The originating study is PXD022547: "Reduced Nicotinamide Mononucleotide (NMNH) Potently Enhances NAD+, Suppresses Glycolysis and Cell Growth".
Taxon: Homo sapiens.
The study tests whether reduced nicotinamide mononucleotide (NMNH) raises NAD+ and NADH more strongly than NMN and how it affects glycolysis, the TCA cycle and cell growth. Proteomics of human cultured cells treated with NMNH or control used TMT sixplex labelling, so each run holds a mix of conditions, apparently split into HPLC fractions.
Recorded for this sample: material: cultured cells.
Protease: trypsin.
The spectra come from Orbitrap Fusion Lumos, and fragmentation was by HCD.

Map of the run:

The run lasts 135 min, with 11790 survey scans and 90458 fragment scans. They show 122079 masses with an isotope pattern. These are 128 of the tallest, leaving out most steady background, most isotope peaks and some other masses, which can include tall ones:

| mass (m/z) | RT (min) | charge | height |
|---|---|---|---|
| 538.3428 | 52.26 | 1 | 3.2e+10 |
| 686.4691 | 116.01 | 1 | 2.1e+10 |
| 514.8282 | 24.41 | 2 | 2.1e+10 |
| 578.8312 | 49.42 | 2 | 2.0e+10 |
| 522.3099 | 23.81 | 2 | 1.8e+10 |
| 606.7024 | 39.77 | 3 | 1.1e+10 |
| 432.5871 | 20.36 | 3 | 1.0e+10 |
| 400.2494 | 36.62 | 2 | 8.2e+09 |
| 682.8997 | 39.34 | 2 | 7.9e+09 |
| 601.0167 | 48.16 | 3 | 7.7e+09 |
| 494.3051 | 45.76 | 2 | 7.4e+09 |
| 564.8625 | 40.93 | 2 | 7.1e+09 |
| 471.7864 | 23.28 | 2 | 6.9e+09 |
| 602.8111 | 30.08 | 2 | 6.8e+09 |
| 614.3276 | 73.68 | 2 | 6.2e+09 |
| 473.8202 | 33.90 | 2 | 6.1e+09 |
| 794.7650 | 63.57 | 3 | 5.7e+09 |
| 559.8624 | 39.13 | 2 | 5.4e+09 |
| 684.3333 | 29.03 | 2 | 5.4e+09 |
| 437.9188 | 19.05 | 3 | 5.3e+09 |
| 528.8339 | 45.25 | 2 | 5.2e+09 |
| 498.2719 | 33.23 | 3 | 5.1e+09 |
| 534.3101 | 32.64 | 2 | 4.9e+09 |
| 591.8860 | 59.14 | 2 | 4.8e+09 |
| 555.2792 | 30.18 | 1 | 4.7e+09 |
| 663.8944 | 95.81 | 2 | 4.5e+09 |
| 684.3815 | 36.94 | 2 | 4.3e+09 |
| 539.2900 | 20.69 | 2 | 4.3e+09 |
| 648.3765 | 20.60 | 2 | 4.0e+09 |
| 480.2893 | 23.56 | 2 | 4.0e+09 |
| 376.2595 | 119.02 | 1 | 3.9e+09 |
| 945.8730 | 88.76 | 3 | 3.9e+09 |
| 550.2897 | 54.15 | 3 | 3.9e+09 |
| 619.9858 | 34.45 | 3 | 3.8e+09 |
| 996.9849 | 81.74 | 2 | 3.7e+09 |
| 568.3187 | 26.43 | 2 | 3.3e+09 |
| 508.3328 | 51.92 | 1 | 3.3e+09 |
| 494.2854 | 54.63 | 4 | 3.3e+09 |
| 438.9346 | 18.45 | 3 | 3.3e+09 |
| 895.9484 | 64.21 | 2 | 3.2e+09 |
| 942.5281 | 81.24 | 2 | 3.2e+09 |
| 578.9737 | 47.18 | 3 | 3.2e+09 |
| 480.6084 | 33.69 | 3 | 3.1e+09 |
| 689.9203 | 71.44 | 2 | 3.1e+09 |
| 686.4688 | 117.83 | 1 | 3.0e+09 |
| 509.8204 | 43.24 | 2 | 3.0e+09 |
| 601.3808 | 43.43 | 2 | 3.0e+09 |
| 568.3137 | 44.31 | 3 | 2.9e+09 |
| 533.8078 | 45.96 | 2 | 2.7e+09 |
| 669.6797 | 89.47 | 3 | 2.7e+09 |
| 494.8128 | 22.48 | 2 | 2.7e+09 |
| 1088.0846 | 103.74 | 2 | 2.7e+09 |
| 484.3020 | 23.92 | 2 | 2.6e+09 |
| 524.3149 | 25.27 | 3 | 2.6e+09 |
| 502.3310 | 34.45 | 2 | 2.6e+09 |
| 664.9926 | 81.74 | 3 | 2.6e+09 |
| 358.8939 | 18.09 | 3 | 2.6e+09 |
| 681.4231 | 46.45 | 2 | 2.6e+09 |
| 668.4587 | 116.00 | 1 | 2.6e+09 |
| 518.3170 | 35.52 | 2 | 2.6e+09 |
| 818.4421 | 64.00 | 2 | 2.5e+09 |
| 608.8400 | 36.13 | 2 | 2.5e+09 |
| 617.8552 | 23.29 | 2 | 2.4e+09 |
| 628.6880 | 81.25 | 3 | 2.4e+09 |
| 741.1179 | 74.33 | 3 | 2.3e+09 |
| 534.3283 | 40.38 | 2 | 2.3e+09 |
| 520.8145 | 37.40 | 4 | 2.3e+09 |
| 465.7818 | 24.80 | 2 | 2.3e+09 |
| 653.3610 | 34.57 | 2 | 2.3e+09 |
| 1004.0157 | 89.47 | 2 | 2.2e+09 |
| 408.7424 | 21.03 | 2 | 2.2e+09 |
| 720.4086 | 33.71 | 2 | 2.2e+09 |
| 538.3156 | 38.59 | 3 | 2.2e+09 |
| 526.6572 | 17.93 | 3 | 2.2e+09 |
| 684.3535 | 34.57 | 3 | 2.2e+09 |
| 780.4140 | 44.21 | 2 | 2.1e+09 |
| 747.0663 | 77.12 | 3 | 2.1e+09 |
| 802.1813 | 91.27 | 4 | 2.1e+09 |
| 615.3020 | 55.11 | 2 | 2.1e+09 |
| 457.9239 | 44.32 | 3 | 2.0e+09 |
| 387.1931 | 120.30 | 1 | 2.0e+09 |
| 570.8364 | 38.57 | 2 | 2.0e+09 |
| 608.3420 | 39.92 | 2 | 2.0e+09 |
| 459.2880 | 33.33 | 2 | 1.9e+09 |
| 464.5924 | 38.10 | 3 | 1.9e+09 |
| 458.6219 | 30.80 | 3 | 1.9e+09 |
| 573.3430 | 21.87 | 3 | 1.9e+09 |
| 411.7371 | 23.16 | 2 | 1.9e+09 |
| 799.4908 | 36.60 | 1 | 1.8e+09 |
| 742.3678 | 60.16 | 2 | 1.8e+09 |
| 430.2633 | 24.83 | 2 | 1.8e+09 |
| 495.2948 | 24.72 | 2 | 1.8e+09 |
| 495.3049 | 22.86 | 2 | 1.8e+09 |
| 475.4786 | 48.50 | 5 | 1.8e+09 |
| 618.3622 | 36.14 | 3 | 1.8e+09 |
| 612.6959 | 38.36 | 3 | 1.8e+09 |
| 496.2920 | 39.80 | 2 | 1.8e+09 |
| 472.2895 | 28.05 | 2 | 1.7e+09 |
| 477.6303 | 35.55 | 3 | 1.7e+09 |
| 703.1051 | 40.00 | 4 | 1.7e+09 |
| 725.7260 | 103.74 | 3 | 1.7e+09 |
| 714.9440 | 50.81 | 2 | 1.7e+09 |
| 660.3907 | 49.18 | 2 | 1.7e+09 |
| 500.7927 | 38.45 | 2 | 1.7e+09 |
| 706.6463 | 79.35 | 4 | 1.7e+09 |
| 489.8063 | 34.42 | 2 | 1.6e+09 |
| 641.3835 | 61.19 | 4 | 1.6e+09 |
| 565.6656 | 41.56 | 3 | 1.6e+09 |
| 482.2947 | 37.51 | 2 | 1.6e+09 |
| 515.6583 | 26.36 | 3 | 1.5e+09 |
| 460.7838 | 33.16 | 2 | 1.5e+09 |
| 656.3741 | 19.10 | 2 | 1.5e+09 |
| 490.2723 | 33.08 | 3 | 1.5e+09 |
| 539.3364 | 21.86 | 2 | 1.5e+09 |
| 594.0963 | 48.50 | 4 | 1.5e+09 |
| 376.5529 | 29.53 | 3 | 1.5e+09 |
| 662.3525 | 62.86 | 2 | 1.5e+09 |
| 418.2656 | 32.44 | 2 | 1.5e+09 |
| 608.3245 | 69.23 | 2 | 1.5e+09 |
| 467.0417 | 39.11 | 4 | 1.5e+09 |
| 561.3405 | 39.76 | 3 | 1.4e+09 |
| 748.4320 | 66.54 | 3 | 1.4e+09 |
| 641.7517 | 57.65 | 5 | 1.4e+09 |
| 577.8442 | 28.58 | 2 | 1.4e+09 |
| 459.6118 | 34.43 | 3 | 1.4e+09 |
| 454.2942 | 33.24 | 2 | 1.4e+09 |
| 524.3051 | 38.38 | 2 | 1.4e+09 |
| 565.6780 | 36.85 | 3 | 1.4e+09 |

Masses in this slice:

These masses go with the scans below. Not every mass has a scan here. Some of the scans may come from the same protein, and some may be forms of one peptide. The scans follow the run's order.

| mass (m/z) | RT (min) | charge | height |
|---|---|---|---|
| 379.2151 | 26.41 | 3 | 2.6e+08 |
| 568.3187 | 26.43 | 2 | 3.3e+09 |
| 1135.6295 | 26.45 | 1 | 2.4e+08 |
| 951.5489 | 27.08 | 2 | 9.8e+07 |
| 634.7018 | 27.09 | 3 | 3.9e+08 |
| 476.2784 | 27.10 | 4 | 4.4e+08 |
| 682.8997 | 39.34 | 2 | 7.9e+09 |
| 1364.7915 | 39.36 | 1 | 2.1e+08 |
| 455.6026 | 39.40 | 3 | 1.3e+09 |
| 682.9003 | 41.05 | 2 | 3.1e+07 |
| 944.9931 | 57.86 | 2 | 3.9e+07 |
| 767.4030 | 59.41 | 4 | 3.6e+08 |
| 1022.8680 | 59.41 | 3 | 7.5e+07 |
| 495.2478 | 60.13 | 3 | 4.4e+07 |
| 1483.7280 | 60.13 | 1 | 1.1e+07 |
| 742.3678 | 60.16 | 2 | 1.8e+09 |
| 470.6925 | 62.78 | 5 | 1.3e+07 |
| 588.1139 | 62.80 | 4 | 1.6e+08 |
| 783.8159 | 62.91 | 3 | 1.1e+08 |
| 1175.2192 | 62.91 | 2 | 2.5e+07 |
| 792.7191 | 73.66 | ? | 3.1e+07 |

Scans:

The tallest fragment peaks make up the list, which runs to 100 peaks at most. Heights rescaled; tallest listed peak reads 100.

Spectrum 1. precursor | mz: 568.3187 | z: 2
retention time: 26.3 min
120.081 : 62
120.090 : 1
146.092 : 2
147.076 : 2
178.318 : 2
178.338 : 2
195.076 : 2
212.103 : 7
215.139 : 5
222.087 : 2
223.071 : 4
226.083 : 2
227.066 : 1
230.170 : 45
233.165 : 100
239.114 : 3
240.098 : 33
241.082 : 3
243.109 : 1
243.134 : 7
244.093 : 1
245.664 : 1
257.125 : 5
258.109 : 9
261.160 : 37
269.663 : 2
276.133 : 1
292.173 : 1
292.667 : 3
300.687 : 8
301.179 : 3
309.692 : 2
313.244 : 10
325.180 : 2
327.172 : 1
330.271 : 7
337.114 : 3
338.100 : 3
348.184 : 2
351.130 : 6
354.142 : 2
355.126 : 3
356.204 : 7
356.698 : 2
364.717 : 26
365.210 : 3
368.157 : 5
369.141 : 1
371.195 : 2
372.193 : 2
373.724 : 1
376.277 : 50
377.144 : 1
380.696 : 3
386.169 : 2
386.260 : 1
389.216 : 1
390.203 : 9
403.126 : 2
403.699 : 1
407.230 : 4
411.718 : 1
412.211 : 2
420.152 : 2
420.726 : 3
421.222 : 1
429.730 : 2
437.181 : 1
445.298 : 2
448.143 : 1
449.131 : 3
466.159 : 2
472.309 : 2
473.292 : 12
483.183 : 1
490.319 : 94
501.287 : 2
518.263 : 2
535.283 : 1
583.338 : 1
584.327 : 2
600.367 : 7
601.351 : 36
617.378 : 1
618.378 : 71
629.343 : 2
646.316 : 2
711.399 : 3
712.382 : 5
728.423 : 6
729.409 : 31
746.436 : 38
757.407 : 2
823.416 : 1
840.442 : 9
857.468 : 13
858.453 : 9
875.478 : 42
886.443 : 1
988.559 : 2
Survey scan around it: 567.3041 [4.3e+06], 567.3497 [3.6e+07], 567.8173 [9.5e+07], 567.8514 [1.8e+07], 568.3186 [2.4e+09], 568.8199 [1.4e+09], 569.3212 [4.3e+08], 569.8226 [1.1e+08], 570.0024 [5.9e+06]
Sequence: FLEQQNK(tmt) (0.99)
Source protein: Vimentin (VIM, P08670) (or a close relative)
Interpreted peaks: immonium F at 120.081, internal LE-CO at 215.139, tag ion at 230.170, a2 at 233.165, internal EQ-H2O at 240.098, internal QN at 243.109, internal LE at 243.134, internal QQ at 257.125, internal EQ at 258.109, b2 at 261.160, y4-NH3++ at 365.210, internal EQQ-H2O at 368.157, internal LEQ at 371.195, b3-H2O at 372.193, y4++ at 373.724, y1 at 376.277, internal EQQ at 386.169, b3 at 390.203, y5-NH3++ at 429.730, y2-H2O at 472.309, y2-NH3 at 473.292, y2 at 490.319, b4 at 518.263, y3-H2O at 600.367, y3-NH3 at 601.351, y3 at 618.378, b5 at 646.316, y4-H2O at 728.423, y4-NH3 at 729.409, y4 at 746.436, y5-H2O at 857.468, y5-NH3 at 858.453, y5 at 875.478, y6 at 988.559

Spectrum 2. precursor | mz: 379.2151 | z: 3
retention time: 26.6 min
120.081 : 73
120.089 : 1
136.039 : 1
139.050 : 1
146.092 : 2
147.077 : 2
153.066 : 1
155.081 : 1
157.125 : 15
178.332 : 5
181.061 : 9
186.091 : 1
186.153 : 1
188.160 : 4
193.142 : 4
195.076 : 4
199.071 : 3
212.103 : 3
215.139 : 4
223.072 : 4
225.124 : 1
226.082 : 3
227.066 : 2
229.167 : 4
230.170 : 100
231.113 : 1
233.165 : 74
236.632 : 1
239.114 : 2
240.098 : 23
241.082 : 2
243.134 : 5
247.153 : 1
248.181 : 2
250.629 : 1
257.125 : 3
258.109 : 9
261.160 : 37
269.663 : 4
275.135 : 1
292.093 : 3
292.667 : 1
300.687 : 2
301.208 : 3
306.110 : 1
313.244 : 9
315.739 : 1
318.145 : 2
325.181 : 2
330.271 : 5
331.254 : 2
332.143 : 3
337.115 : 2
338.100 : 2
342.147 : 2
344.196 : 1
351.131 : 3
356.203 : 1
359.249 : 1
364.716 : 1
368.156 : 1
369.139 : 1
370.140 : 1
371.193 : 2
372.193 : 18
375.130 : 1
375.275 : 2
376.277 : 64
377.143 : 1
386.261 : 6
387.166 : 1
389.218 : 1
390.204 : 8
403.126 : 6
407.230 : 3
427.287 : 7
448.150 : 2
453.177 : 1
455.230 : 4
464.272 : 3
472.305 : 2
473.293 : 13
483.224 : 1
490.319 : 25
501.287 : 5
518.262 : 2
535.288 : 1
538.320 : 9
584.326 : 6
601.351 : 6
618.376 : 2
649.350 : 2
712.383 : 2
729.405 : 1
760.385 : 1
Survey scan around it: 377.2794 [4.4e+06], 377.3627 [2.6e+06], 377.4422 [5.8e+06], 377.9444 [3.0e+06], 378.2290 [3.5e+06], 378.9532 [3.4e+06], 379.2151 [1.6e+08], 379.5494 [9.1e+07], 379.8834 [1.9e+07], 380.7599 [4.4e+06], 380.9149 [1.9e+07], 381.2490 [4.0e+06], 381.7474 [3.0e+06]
The same neutral mass as scan 1, at another charge and at about the same time. Shared peaks include that scan's b2, b3, b4, y1, y2 and y3.
Sequence: FLEQQNK(tmt) (0.95)
Source protein: Vimentin (VIM, P08670) (or a close relative)
Interpreted peaks: immonium F at 120.081, internal LE-CO at 215.139, internal LE-H2O at 225.124, tag ion at 230.170, a2 at 233.165, internal EQ-H2O at 240.098, internal LE at 243.134, internal QQ at 257.125, internal EQ at 258.109, b2 at 261.160, y1-NH3 at 359.249, internal LEQ at 371.193, b3-H2O at 372.193, y1 at 376.277, b3 at 390.204, y2-H2O at 472.305, y2-NH3 at 473.293, y2 at 490.319, b4 at 518.262, y3-NH3 at 601.351, y3 at 618.376, y4-NH3 at 729.405

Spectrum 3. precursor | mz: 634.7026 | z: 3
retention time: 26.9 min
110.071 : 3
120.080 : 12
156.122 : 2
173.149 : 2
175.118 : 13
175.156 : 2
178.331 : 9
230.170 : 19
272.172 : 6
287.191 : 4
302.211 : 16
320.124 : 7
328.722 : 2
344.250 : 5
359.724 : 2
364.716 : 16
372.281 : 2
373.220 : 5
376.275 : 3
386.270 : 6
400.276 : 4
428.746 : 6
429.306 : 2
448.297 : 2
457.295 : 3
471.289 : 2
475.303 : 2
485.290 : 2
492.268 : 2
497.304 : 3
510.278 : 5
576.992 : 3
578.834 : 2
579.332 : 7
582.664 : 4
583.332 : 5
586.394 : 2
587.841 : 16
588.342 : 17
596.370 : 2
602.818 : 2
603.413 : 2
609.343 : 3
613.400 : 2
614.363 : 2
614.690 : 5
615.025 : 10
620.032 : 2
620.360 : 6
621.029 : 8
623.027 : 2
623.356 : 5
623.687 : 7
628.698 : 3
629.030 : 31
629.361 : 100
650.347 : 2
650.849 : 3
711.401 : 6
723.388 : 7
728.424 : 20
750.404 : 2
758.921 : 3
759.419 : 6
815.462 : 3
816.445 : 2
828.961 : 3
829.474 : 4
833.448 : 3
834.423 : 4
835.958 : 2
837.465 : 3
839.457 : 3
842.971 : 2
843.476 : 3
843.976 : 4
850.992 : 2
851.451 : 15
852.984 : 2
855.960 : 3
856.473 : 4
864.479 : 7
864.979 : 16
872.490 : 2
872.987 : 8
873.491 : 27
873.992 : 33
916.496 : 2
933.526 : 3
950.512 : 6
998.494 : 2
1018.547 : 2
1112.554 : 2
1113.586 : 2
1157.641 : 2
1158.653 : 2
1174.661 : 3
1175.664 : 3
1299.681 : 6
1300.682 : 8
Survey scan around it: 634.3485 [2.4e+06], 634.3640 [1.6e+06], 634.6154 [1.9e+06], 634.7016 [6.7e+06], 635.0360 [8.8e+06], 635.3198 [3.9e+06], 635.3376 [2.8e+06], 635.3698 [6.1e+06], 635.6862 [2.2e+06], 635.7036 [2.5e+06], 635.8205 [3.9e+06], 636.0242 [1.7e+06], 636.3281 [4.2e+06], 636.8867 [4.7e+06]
Sequence: (tmt)-RQVDQLTNDK(tmt)AR (0.99)
Source protein: Vimentin (VIM, P08670)
Interpreted peaks: y1 at 175.118, tag ion at 230.170, y3++ at 302.211, y4++ at 359.724, b4++ at 364.716, b1 at 386.270, b5++ at 428.746, b6++ at 485.290, b2-NH3 at 497.304, y8-H2O++ at 578.834, y8-NH3++ at 579.332, y3-NH3 at 586.394, y8++ at 587.841, y8++ 13C at 588.342, b3-NH3 at 596.370, y3 at 603.413, b3 at 613.400, p-H2O+++ at 628.698, p-NH3+++ at 629.030, b9++ at 650.347, b9++ 13C at 650.849, b4-NH3 at 711.401, b4 at 728.424, y11-NH3++ at 750.404, y11++ at 758.921, y5-NH3 at 815.462, b10++ at 828.961, b5-NH3 at 839.457, b5 at 856.473, b11++ at 864.479, y6-NH3 at 916.496, y6 at 933.526, y8-NH3 at 1157.641, y8-NH3 13C at 1158.653, y8 at 1174.661, y8 13C at 1175.664, b9 at 1299.681, b9 13C at 1300.682

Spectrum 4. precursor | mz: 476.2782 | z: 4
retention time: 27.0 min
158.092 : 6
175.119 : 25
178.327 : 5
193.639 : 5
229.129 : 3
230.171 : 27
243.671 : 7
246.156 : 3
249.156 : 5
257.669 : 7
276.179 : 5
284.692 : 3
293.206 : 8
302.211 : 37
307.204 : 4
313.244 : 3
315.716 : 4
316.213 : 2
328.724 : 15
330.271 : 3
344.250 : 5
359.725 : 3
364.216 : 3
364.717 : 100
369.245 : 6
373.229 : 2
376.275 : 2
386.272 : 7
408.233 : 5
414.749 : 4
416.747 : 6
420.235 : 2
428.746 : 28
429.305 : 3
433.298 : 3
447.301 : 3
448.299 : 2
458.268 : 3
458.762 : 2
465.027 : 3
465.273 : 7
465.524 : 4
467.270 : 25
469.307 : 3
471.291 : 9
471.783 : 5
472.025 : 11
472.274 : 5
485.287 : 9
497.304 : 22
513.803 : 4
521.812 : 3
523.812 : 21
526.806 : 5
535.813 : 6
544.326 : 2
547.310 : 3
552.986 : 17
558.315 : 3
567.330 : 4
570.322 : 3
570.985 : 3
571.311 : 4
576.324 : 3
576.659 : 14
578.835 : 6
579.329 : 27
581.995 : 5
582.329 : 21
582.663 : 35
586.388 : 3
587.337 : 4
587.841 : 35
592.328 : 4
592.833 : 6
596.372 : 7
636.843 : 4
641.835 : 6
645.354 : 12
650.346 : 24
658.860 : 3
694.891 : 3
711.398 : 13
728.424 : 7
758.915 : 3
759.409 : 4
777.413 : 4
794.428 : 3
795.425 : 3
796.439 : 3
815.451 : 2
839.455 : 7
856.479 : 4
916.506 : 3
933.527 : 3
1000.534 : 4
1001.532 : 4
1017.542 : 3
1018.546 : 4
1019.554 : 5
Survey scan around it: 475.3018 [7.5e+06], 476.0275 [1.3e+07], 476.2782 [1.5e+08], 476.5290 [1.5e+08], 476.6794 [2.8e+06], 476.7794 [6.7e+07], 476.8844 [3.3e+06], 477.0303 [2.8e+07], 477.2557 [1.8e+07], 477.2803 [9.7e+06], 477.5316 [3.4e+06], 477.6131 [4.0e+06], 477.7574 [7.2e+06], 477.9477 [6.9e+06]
Same neutral mass as scan 3, at another charge and at about the same time. Recurring here: that scan's b6++, b9++, y1, y3++, y4++, y6, y8++ and y11++.
Sequence: (tmt)-RQVDQLTNDK(tmt)AR (0.99)
Source protein: Vimentin (VIM, P08670)
Interpreted peaks: y1-NH3 at 158.092, y1 at 175.119, b1++ at 193.639, y2-NH3 at 229.129, tag ion at 230.171, y2 at 246.156, b2-NH3++ at 249.156, b2++ at 257.669, y3++ at 302.211, b3++ at 307.204, y4++ at 359.725, b4++ at 364.717, b1 at 386.272, y5-NH3++ at 408.233, y5++ at 416.747, b5-NH3++ at 420.235, b5++ at 428.746, internal K(tmt)A at 429.305, y6-H2O++ at 458.268, y6++ at 467.270, p-NH3++++ at 472.025, p-NH3++++ 13C at 472.274, b6++ at 485.287, b2-NH3 at 497.304, y7++ at 523.812, b7-H2O++ at 526.806, b7++ at 535.813, internal DK(tmt)A at 544.326, b10+++ at 552.986, y8-H2O++ at 578.835, y8-NH3++ at 579.329, y3-NH3 at 586.388, internal NDK(tmt) at 587.337, y8++ at 587.841, b8++ at 592.833, b3-NH3 at 596.372, y9-NH3++ at 636.843, b9-NH3++ at 641.835, y9++ at 645.354, b9++ at 650.346, y10++ at 694.891, b4-NH3 at 711.398, b4 at 728.424, y11++ at 758.915, y5-NH3 at 815.451, b5-NH3 at 839.455, b5 at 856.479, y6-NH3 at 916.506, y6 at 933.527

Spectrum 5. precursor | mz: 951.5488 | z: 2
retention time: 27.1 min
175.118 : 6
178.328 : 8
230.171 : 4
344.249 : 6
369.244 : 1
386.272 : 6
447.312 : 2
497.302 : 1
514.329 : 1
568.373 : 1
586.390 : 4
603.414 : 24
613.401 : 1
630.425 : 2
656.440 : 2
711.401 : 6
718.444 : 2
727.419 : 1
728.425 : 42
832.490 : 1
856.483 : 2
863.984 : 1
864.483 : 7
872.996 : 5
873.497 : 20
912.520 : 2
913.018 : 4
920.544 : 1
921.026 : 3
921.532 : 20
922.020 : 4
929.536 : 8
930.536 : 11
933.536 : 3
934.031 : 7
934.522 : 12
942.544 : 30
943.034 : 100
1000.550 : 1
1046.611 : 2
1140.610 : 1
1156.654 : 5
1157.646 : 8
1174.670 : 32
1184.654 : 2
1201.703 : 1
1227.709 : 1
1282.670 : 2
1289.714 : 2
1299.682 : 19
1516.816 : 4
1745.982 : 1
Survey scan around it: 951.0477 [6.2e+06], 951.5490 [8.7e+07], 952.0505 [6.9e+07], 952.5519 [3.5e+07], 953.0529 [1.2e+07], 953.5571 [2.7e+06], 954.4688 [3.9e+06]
Same neutral mass as scan 4, in a different charge state and at about the same time. The peaks in common include scan 4's b1, b4, b5, y1 and y6.
Sequence: (tmt)-RQVDQLTNDK(tmt)AR (0.99)
Source protein: Vimentin (VIM, P08670)
Interpreted peaks: y1 at 175.118, tag ion at 230.171, b1 at 386.272, b2-NH3 at 497.302, b2 at 514.329, y3-NH3 at 586.390, y3 at 603.414, b3 at 613.401, b4-NH3 at 711.401, y4 at 718.444, b4 at 728.425, y5 at 832.490, b5 at 856.483, b11++ at 864.483, y6 at 933.536, p-H2O++ at 942.544, p-NH3++ at 943.034, y7 at 1046.611, y8-H2O at 1156.654, y8-NH3 at 1157.646, y8 at 1174.670, b8 at 1184.654, b9-NH3 at 1282.670, y9 at 1289.714, b9 at 1299.682, y11 at 1516.816

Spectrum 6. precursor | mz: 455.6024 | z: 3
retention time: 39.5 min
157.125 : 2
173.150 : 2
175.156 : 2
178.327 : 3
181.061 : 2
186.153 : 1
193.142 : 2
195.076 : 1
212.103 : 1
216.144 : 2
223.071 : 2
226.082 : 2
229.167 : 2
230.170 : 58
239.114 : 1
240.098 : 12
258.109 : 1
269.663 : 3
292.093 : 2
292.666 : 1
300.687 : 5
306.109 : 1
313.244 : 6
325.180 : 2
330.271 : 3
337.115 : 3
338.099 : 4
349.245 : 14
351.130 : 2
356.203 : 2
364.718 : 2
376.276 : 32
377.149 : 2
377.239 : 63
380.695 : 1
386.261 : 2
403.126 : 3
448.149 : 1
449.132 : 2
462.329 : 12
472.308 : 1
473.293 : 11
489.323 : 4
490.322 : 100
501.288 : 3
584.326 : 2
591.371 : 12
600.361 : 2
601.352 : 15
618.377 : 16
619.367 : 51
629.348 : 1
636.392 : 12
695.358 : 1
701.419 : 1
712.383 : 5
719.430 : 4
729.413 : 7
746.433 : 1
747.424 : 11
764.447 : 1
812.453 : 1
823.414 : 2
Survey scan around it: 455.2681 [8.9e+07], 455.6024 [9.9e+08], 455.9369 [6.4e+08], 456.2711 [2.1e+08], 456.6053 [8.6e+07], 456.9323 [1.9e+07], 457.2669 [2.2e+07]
Against scan 2, this peptide measures about 229.16 Da heavier. The peaks in common include that scan's y1 and y3. Moved by the same mass: that scan's b2 to 490.322, b3 to 619.367, b4 to 747.424.
Sequence: (tmt)-FLEQQNK(tmt) (0.90)
Source protein: Vimentin (VIM, P08670) (or a close relative)
Interpreted peaks: tag ion at 230.170, internal EQ-H2O at 240.098, internal EQ at 258.109, a1 at 349.245, y1 at 376.276, b1 at 377.239, a2 at 462.329, b2-H2O at 472.308, y2-NH3 at 473.293, b2 at 490.322, a3 at 591.371, b3-H2O at 601.352, y3 at 618.377, b3 at 619.367, a4 at 719.430, b4-H2O at 729.413, y4 at 746.433, b4 at 747.424

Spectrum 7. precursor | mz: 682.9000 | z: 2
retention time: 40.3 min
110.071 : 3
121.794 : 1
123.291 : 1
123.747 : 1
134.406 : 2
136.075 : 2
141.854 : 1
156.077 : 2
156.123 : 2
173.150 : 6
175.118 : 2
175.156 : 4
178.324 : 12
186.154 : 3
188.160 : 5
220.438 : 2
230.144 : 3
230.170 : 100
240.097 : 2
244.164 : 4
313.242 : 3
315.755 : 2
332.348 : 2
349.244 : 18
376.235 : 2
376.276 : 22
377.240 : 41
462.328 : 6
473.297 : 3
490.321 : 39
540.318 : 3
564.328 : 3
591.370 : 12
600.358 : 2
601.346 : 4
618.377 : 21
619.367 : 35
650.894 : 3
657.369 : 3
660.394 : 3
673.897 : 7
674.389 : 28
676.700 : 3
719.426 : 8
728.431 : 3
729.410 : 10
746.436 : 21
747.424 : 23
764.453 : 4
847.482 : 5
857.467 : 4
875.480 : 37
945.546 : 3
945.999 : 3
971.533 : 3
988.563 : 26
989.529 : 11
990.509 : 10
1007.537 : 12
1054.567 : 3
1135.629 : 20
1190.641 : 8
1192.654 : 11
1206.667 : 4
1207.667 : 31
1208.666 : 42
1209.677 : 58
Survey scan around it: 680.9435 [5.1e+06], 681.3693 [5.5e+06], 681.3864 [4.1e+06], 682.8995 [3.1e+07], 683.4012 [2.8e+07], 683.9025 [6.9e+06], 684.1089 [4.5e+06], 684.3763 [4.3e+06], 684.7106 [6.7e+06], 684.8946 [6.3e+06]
Same neutral mass as scan 6, at another charge. Shared peaks include that scan's b1, b2, b3, b4, y1, y3 and y4.
Sequence: (tmt)-FLEQQNK(tmt) (0.99)
Source protein: Vimentin (VIM, P08670) (or a close relative)
Interpreted peaks: tag ion at 230.170, a1 at 349.244, y1 at 376.276, b1 at 377.240, a2 at 462.328, y2-NH3 at 473.297, b2 at 490.321, a3 at 591.370, y3 at 618.377, b3 at 619.367, p-H2O++ at 673.897, p-NH3++ at 674.389, a4 at 719.426, b4-H2O at 729.410, y4 at 746.436, b4 at 747.424, a5 at 847.482, b5-H2O at 857.467, b5 at 875.480, y6 at 988.563, b6 at 989.529

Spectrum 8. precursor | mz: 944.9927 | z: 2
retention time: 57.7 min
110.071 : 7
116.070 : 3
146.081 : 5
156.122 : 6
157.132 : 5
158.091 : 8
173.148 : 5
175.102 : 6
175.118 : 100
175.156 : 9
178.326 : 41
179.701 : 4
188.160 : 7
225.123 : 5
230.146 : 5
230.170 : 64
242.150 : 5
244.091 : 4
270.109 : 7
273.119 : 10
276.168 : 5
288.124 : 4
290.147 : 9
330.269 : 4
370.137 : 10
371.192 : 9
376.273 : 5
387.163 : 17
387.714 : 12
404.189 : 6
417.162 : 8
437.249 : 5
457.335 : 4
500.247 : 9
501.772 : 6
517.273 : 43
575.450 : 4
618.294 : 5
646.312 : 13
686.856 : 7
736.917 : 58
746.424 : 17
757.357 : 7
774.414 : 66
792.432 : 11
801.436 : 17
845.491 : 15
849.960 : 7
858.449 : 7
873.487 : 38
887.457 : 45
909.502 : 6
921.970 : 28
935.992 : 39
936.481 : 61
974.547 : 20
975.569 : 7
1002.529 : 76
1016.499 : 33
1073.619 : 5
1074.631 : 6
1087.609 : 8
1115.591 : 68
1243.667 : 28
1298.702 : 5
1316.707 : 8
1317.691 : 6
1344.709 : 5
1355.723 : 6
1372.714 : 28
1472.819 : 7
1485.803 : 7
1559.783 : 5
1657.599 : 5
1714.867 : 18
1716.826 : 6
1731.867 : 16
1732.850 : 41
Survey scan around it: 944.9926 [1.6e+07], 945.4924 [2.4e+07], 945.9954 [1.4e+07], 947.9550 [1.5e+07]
Sequence: (tmt)-TNEK(lac)VELQELNDR (0.75)
Source protein: Vimentin (VIM, P08670) (or a close relative), if the peptide is right
Interpreted peaks: y1-NH3 at 158.091, y1 at 175.118, tag ion at 230.170, internal LQ at 242.150, internal NE at 244.091, y2-NH3 at 273.119, y2 at 290.147, internal ELQ at 371.192, y3-NH3 at 387.163, y3 at 404.189, y4-NH3 at 500.247, b6++ at 501.772, y4 at 517.273, y5 at 646.312, b9++ at 686.856, a4 at 746.424, y6-NH3 at 757.357, b4 at 774.414, a5 at 845.491, b5 at 873.487, y7 at 887.457, p-H2O++ at 935.992, p-NH3++ at 936.481, b6 at 1002.529, y8 at 1016.499, b8 at 1243.667, b9 at 1372.714, b10 at 1485.803, b12 at 1714.867

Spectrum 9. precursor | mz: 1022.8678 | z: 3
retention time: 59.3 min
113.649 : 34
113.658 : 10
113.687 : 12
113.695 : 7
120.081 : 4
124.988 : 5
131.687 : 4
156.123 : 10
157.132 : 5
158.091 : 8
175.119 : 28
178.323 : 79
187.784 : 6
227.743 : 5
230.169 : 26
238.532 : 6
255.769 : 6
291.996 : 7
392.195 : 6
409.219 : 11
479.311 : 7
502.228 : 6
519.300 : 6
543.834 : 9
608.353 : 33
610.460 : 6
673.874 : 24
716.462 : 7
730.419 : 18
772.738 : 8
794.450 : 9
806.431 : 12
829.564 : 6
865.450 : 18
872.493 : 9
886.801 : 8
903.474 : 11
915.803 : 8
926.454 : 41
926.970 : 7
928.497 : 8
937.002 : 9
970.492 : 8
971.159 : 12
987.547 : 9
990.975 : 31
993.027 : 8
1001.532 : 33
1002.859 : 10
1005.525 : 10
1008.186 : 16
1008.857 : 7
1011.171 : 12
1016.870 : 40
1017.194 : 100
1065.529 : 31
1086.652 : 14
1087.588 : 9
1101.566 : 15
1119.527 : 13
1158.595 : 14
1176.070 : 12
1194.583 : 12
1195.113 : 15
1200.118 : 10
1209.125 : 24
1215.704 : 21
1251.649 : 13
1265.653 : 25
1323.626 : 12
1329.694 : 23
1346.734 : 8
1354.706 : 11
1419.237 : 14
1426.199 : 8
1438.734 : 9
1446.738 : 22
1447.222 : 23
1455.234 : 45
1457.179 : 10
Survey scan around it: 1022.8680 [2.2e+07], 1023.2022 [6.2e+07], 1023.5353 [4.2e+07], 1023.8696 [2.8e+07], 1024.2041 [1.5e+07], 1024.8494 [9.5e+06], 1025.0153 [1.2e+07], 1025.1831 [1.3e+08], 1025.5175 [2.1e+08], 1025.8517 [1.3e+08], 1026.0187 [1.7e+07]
Sequence: (tmt)-EK(tmt)LQEEMLQREEAENTLQSFR (0.99)
Source protein: Vimentin (VIM, P08670)
Interpreted peaks: immonium F at 120.081, y1-NH3 at 158.091, y1 at 175.119, tag ion at 230.169, y3-NH3 at 392.195, y3 at 409.219, b4++ at 479.311, b5++ at 543.834, b6++ at 608.353, b7++ at 673.874, b2 at 716.462, b8++ at 730.419, b9++ at 794.450, b3 at 829.564, y7 at 865.450, b10++ at 872.493, y15++ at 926.454, b11-NH3++ at 928.497, b11++ at 937.002, y16++ at 990.975, b12-NH3++ at 993.027, b12++ at 1001.532, p-H2O+++ at 1016.870, p-NH3+++ at 1017.194, y9 at 1065.529, b5 at 1086.652, b14++ at 1101.566, y18++ at 1119.527, b15++ at 1158.595, y19++ at 1176.070, y10 at 1194.583, b16-H2O++ at 1200.118, b16++ at 1209.125, b6 at 1215.704, b17++ at 1265.653, y11 at 1323.626, b18++ at 1329.694, b7 at 1346.734, y20++ at 1354.706, b20++ at 1446.738

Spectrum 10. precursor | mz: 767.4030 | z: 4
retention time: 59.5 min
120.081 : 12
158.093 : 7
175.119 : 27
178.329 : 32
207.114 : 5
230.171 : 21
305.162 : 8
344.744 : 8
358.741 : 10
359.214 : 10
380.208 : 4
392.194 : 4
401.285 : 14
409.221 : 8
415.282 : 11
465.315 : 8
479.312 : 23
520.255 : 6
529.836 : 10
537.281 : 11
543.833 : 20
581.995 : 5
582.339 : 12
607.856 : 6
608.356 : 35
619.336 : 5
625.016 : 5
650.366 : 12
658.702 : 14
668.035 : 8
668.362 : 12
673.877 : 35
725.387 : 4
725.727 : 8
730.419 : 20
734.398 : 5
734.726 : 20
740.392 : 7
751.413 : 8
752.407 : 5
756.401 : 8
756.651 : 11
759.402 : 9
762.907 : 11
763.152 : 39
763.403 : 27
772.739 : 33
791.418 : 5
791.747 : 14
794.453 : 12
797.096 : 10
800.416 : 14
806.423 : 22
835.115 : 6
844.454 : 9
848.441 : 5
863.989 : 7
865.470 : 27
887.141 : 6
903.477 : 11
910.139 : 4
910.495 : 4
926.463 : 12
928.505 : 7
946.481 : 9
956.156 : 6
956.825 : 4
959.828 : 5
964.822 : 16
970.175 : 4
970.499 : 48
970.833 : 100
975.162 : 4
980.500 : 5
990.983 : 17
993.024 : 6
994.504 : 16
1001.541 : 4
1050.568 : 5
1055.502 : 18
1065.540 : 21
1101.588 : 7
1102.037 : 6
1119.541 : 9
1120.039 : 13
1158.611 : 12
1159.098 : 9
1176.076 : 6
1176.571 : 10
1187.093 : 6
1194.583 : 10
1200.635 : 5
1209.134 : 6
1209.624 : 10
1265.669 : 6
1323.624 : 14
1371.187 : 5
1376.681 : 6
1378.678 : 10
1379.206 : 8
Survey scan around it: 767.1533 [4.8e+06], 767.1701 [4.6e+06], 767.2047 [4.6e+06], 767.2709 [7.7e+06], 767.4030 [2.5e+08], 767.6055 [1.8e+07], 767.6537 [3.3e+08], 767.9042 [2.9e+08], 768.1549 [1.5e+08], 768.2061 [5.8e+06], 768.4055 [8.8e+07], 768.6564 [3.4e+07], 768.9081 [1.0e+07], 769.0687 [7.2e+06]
Same neutral mass as scan 9, at another charge and at about the same time. Shared peaks include that scan's y7, y9, y10, y11, y15++, y16++, y18++ and y19++.
Sequence: (tmt)-EK(tmt)LQEEMLQREEAENTLQSFR (0.99)
Source protein: Vimentin (VIM, P08670)
Interpreted peaks: immonium F at 120.081, y1-NH3 at 158.093, y1 at 175.119, tag ion at 230.171, y2-NH3 at 305.162, b2++ at 358.741, b1 at 359.214, y3-NH3 at 392.194, y3 at 409.221, b3++ at 415.282, b4++ at 479.312, y4-NH3 at 520.255, y4 at 537.281, b5++ at 543.833, b10+++ at 581.995, b6++ at 608.356, b11+++ at 625.016, y5 at 650.366, b12+++ at 668.035, b7++ at 673.877, b8++ at 730.419, y6-NH3 at 734.398, b14+++ at 734.726, y6 at 751.413, p-H2O++++ at 762.907, p-NH3++++ at 763.152, p-NH3++++ 13C at 763.403, b15+++ at 772.739, b9++ at 794.453, b16+++ at 806.423, y7-NH3 at 848.441, b10-NH3++ at 863.989, y7 at 865.470, y20+++ at 903.477, y15++ at 926.463, b11-NH3++ at 928.505, y16++ at 990.983, b12-NH3++ at 993.024, y8 at 994.504, b12++ at 1001.541, y17++ at 1055.502, y9 at 1065.540, b14++ at 1101.588, y18++ at 1119.541, y18++ 13C at 1120.039, b15++ at 1158.611, y19++ at 1176.076, y10-H2O at 1176.571, y10 at 1194.583, b16++ at 1209.134, b17++ at 1265.669, y11 at 1323.624

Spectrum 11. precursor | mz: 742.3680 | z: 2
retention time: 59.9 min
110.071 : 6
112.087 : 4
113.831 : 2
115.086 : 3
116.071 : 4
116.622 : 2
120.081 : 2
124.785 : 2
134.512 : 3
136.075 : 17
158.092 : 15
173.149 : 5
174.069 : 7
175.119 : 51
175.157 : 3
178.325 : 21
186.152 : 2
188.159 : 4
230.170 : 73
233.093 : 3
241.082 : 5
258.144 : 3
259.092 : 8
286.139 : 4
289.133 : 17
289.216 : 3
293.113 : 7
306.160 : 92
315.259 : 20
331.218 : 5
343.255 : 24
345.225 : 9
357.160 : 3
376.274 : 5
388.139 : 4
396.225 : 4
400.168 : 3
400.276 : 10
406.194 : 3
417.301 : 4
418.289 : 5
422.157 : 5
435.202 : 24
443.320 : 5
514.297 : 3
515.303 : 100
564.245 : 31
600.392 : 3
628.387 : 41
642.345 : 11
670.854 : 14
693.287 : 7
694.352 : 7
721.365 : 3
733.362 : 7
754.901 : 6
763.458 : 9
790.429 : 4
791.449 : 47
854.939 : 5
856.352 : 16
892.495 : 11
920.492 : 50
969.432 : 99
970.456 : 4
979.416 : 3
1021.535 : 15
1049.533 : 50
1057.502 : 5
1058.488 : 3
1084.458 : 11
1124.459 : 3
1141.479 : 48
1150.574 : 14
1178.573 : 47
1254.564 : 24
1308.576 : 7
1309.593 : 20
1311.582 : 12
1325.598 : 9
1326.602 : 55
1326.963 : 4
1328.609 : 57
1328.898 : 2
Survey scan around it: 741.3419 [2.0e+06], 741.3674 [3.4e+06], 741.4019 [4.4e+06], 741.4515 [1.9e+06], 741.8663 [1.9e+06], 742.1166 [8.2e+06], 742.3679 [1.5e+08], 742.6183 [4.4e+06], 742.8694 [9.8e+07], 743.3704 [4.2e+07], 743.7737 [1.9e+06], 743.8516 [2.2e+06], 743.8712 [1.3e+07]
Sequence: (tmt)-LGDLYEEEMR (0.99)
Source protein: Vimentin (VIM, P08670)
Interpreted peaks: immonium R-NH3 at 112.087, immonium Y at 136.075, y1-NH3 at 158.092, y1 at 175.119, tag ion at 230.170, internal EE-H2O at 241.082, internal EE at 259.092, internal GDL at 286.139, y2-NH3 at 289.133, internal YE at 293.113, y2 at 306.160, a1 at 315.259, b1 at 343.255, b2 at 400.276, internal LYE at 406.194, internal YEE at 422.157, y3 at 435.202, b3 at 515.303, y4 at 564.245, a4 at 600.392, b4 at 628.387, y5 at 693.287, p-H2O++ at 733.362, a5 at 763.458, b5 at 791.449, y6 at 856.352, a6 at 892.495, b6 at 920.492, y7 at 969.432, a7 at 1021.535, b7 at 1049.533, y8 at 1084.458, y9-NH3 at 1124.459, y9 at 1141.479, a8 at 1150.574, b8 at 1178.573

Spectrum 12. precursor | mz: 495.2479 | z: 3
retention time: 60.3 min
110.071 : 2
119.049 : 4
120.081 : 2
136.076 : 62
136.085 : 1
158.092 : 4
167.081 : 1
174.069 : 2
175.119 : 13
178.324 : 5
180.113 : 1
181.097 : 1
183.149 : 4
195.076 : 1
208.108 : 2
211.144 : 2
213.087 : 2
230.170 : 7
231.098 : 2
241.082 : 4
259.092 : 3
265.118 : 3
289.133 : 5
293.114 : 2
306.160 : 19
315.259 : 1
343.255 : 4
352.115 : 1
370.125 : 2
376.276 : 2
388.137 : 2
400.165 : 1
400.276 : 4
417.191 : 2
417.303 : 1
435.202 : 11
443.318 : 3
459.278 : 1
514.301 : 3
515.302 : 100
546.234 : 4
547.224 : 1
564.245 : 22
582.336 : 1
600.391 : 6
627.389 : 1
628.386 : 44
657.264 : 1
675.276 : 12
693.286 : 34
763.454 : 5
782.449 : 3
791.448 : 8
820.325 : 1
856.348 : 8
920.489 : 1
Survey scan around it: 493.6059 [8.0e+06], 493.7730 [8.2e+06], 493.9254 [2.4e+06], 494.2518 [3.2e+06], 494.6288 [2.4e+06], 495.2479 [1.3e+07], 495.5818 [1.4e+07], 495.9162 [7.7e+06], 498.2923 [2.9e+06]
The same neutral mass as scan 11, in a different charge state and at about the same time. Shared peaks include that scan's b5, b6, y1, y2, y3, y4, y5 and y6.
Sequence: (tmt)-LGDLYEEEMR (0.99)
Source protein: Vimentin (VIM, P08670)
Interpreted peaks: immonium Y at 136.076, y1-NH3 at 158.092, y1 at 175.119, tag ion at 230.170, internal EE-CO at 231.098, internal EE-H2O at 241.082, internal EE at 259.092, internal YE-CO at 265.118, y2-NH3 at 289.133, internal YE at 293.114, y2 at 306.160, a1 at 315.259, b1 at 343.255, internal EEE-H2O at 370.125, internal EEE at 388.137, b2 at 400.276, y3-H2O at 417.191, y3 at 435.202, b3 at 515.302, y4-H2O at 546.234, y4 at 564.245, a4 at 600.391, b4 at 628.386, y5-H2O at 675.276, y5 at 693.286, a5 at 763.454, b5 at 791.448, y6 at 856.348, b6 at 920.489

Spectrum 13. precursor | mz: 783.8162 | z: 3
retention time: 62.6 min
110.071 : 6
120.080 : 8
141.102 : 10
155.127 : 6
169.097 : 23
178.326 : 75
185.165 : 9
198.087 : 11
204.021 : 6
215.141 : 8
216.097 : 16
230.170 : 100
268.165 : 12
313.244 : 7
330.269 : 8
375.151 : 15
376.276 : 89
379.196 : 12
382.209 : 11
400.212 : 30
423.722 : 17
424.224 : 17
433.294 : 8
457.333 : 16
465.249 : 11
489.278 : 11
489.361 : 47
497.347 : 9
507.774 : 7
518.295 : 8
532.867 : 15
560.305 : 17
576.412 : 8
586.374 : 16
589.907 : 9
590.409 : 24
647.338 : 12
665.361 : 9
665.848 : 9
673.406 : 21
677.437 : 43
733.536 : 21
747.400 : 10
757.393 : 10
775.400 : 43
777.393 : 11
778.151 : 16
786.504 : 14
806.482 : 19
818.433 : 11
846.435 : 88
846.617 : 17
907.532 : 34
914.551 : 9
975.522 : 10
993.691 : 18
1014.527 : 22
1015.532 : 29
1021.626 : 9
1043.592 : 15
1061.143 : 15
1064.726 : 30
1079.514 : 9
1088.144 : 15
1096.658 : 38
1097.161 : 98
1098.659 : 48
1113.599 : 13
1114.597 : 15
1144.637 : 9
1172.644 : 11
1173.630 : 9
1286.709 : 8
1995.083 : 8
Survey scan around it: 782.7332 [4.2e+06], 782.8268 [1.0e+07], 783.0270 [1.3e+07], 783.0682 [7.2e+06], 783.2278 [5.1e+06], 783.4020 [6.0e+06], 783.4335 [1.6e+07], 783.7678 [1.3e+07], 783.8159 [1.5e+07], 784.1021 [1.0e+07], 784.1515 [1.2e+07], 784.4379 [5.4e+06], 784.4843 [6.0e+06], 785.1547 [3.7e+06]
Sequence: K(tmt)VESLQEEIAFLK(tmt)K(tmt) (0.99)
Source protein: Vimentin (VIM, P08670)
Interpreted peaks: immonium F at 120.080, tag ion at 230.170, a1 at 330.269, y1 at 376.276, b2 at 457.333, y4++ at 497.347, y5++ at 532.867, b3 at 586.374, b4 at 673.406, y2 at 733.536, p-NH3+++ at 778.151, b5 at 786.504, y3 at 846.617, b6 at 914.551, y4 at 993.691, b7 at 1043.592, y5 at 1064.726, a8 at 1144.637, b8 at 1172.644

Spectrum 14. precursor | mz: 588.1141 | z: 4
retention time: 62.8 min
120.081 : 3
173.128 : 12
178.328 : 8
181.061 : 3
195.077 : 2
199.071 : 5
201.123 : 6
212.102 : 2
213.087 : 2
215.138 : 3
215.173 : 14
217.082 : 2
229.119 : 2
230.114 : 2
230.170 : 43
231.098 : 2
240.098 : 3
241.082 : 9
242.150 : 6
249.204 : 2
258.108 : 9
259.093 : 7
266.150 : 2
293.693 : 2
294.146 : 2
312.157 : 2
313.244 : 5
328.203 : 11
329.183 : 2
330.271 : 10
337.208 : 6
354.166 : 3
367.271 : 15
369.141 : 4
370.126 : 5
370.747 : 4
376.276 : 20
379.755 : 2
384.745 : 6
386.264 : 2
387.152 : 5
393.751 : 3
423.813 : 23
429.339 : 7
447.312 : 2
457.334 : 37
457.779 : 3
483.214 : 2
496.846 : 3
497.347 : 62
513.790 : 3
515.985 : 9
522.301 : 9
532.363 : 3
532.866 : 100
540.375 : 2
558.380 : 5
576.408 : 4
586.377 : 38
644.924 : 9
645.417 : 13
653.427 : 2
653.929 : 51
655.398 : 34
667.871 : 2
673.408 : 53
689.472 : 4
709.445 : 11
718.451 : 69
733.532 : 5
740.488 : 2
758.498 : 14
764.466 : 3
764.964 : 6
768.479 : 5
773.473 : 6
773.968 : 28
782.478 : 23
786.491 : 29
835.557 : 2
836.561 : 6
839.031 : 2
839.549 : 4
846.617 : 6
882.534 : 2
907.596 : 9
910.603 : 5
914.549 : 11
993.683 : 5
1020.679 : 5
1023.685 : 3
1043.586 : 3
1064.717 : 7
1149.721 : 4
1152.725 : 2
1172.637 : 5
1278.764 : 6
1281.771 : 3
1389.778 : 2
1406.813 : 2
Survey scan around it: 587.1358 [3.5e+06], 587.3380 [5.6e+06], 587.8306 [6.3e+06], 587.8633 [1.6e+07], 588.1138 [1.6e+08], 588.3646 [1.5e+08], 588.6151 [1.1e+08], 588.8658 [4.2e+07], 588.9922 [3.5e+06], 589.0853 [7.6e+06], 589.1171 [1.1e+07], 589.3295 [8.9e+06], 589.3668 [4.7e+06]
Same neutral mass as scan 13, in a different charge state and at about the same time. The peaks in common include scan 13's b8, y1, y2, y3, y4, y4++, y5 and y5++.
Sequence: K(tmt)VESLQEEIAFLK(tmt)K(tmt) (0.98)
Source protein: Vimentin (VIM, P08670)
Interpreted peaks: immonium F at 120.081, internal SL-CO at 173.128, internal ES-H2O at 199.071, internal SL at 201.123, internal ES at 217.082, internal VE at 229.119, internal QE-CO at 230.114, tag ion at 230.170, internal EE-CO at 231.098, internal QE-H2O at 240.098, internal EE-H2O at 241.082, internal LQ at 242.150, internal QE at 258.108, internal EE at 259.093, b3++ at 293.693, b4-H2O++ at 328.203, internal SLQ at 329.183, a1 at 330.271, b4++ at 337.208, y2++ at 367.271, internal QEE-H2O at 369.141, y1 at 376.276, b5-H2O++ at 384.745, internal QEE at 387.152, b5++ at 393.751, y3++ at 423.813, a2 at 429.339, b2 at 457.334, b6++ at 457.779, y4++ at 497.347, b7-NH3++ at 513.790, b7++ at 522.301, y5++ at 532.866, a3 at 558.380, b3 at 586.377, y7-H2O++ at 644.924, y7-NH3++ at 645.417, y7++ at 653.929, b4-H2O at 655.398, b4 at 673.408, y8-H2O++ at 709.445, y8++ at 718.451, y2 at 733.532, a5 at 758.498, b5-H2O at 768.479, y9-H2O++ at 773.473, y9-NH3++ at 773.968, y9++ at 782.478, b5 at 786.491, y3 at 846.617, y11++ at 882.534, b6 at 914.549, y4 at 993.683, b7 at 1043.586, y5 at 1064.717, b8 at 1172.637

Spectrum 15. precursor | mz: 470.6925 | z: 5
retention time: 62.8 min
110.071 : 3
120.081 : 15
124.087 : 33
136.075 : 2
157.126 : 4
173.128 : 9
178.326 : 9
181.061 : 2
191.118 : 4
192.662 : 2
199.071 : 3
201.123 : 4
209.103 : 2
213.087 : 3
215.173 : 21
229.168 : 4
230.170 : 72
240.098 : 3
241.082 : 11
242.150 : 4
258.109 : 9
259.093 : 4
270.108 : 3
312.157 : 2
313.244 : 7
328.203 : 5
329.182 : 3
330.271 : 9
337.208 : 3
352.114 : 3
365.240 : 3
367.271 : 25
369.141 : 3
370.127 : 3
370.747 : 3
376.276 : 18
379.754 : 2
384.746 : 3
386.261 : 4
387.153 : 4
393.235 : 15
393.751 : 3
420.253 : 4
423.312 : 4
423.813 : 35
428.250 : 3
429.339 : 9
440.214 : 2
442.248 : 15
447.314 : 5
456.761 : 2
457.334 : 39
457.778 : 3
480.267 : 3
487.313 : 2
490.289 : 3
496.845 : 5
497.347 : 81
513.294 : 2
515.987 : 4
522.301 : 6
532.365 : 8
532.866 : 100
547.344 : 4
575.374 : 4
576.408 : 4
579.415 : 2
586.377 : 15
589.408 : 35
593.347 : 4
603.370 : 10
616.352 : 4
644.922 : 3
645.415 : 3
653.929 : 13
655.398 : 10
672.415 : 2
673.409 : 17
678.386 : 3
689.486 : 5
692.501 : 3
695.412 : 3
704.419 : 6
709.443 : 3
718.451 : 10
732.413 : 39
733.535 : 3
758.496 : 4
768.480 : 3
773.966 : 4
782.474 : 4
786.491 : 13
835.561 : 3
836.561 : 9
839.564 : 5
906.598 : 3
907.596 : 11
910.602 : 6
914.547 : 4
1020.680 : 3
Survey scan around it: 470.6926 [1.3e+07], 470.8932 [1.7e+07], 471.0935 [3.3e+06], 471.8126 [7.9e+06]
The same neutral mass as scan 13, at another charge and at about the same time. Shared peaks include scan 13's b3, b4, b5, b6, y1, y2, y4++ and y5++.
Sequence: K(tmt)VESLQEEIAFLK(tmt)K(tmt) (0.99)
Source protein: Vimentin (VIM, P08670)
Interpreted peaks: immonium F at 120.081, internal SL-CO at 173.128, internal SL at 201.123, b2++ at 229.168, tag ion at 230.170, internal QE-H2O at 240.098, internal EE-H2O at 241.082, internal LQ at 242.150, internal QE at 258.109, internal EE at 259.093, b4-H2O++ at 328.203, internal SLQ at 329.182, a1 at 330.271, b4++ at 337.208, y2++ at 367.271, internal QEE-H2O at 369.141, y1 at 376.276, b5-H2O++ at 384.746, internal QEE at 387.153, b5++ at 393.751, y3++ at 423.813, a2 at 429.339, b2 at 457.334, b6++ at 457.778, y4++ at 497.347, b7-H2O++ at 513.294, b7++ at 522.301, y5++ at 532.866, b3 at 586.377, y6++ at 589.408, y7-H2O++ at 644.922, y7-NH3++ at 645.415, y7++ at 653.929, b4-H2O at 655.398, b4 at 673.409, y8-H2O++ at 709.443, y8++ at 718.451, y2 at 733.535, a5 at 758.496, b5-H2O at 768.480, y9-NH3++ at 773.966, y9++ at 782.474, b5 at 786.491, b6 at 914.547

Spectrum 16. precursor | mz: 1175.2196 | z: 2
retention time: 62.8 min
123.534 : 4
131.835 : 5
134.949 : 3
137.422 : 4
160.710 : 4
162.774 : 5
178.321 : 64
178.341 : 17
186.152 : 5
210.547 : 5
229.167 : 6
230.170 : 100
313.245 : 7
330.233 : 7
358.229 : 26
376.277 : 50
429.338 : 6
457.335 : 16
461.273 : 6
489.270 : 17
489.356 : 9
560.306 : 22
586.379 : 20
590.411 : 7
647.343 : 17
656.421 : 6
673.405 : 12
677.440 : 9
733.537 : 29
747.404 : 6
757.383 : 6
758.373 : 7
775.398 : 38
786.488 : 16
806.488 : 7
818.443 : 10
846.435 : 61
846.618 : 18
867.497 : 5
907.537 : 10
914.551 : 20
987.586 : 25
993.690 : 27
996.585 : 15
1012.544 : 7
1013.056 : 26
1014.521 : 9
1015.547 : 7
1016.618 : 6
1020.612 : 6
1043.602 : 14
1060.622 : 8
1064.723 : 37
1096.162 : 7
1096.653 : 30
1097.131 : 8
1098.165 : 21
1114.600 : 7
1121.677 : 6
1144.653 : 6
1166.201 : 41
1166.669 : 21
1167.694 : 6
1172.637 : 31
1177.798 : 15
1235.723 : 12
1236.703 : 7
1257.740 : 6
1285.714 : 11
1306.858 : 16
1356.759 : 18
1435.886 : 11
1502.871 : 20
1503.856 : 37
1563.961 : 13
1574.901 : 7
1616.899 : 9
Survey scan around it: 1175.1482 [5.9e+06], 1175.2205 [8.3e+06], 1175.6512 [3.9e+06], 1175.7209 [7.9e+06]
Same neutral mass as scan 15, at another charge and at about the same time. The peaks in common include scan 15's b2, b3, b4, b5, b6, y1 and y2.
Sequence: K(tmt)VESLQEEIAFLK(tmt)K(tmt) (0.95)
Source protein: Vimentin (VIM, P08670)
Interpreted peaks: tag ion at 230.170, y1 at 376.277, a2 at 429.338, b2 at 457.335, b3 at 586.379, b4 at 673.405, y2 at 733.537, b5 at 786.488, y3 at 846.618, b6 at 914.551, b13++ at 987.586, y4 at 993.690, y13++ at 996.585, b7 at 1043.602, y5 at 1064.723, p-H2O++ at 1166.201, b8 at 1172.637, y6 at 1177.798, b9 at 1285.714, y7 at 1306.858, b10 at 1356.759, y8 at 1435.886, y9 at 1563.961, b12 at 1616.899

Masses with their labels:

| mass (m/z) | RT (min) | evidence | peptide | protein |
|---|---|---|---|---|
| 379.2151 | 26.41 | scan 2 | FLEQQNK(tmt) | VIM (or a close relative) |
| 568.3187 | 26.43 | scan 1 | FLEQQNK(tmt) | VIM (or a close relative) |
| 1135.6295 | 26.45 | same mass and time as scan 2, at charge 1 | FLEQQNK(tmt) | VIM (or a close relative) |
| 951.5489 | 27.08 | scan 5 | (tmt)-RQVDQLTNDK(tmt)AR | VIM |
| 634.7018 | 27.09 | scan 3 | (tmt)-RQVDQLTNDK(tmt)AR | VIM |
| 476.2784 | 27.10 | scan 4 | (tmt)-RQVDQLTNDK(tmt)AR | VIM |
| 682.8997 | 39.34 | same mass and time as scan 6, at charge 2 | (tmt)-FLEQQNK(tmt) | VIM (or a close relative) |
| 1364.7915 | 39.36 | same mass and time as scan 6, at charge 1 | (tmt)-FLEQQNK(tmt) | VIM (or a close relative) |
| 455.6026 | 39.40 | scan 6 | (tmt)-FLEQQNK(tmt) | VIM (or a close relative) |
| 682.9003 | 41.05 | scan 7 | (tmt)-FLEQQNK(tmt) | VIM (or a close relative) |
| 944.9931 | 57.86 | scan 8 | (tmt)-TNEK(lac)VELQELNDR (uncertain) | VIM (or a close relative), if the peptide is right |
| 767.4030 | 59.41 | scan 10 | (tmt)-EK(tmt)LQEEMLQREEAENTLQSFR | VIM |
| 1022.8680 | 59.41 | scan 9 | (tmt)-EK(tmt)LQEEMLQREEAENTLQSFR | VIM |
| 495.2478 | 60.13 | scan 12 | (tmt)-LGDLYEEEMR | VIM |
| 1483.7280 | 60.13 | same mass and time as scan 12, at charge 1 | (tmt)-LGDLYEEEMR | VIM |
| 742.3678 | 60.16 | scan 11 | (tmt)-LGDLYEEEMR | VIM |
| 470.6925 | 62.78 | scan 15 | K(tmt)VESLQEEIAFLK(tmt)K(tmt) | VIM |
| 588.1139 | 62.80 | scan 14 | K(tmt)VESLQEEIAFLK(tmt)K(tmt) | VIM |
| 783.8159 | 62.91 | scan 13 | K(tmt)VESLQEEIAFLK(tmt)K(tmt) | VIM |
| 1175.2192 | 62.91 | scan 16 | K(tmt)VESLQEEIAFLK(tmt)K(tmt) | VIM |
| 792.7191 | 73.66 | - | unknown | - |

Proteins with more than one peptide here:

- Scans 1, 2, 3, 4, 5, 6, 7, 9, 10, 11, 12, 13, 14, 15 and 16: 5 peptides of Vimentin (VIM, P08670). These scans cover residues 123-129, 146-155, 159-170, 187-207 and 223-236 of its 466 residues. 1 of the peptides could also come from a close relative. Scan 8 may belong here too.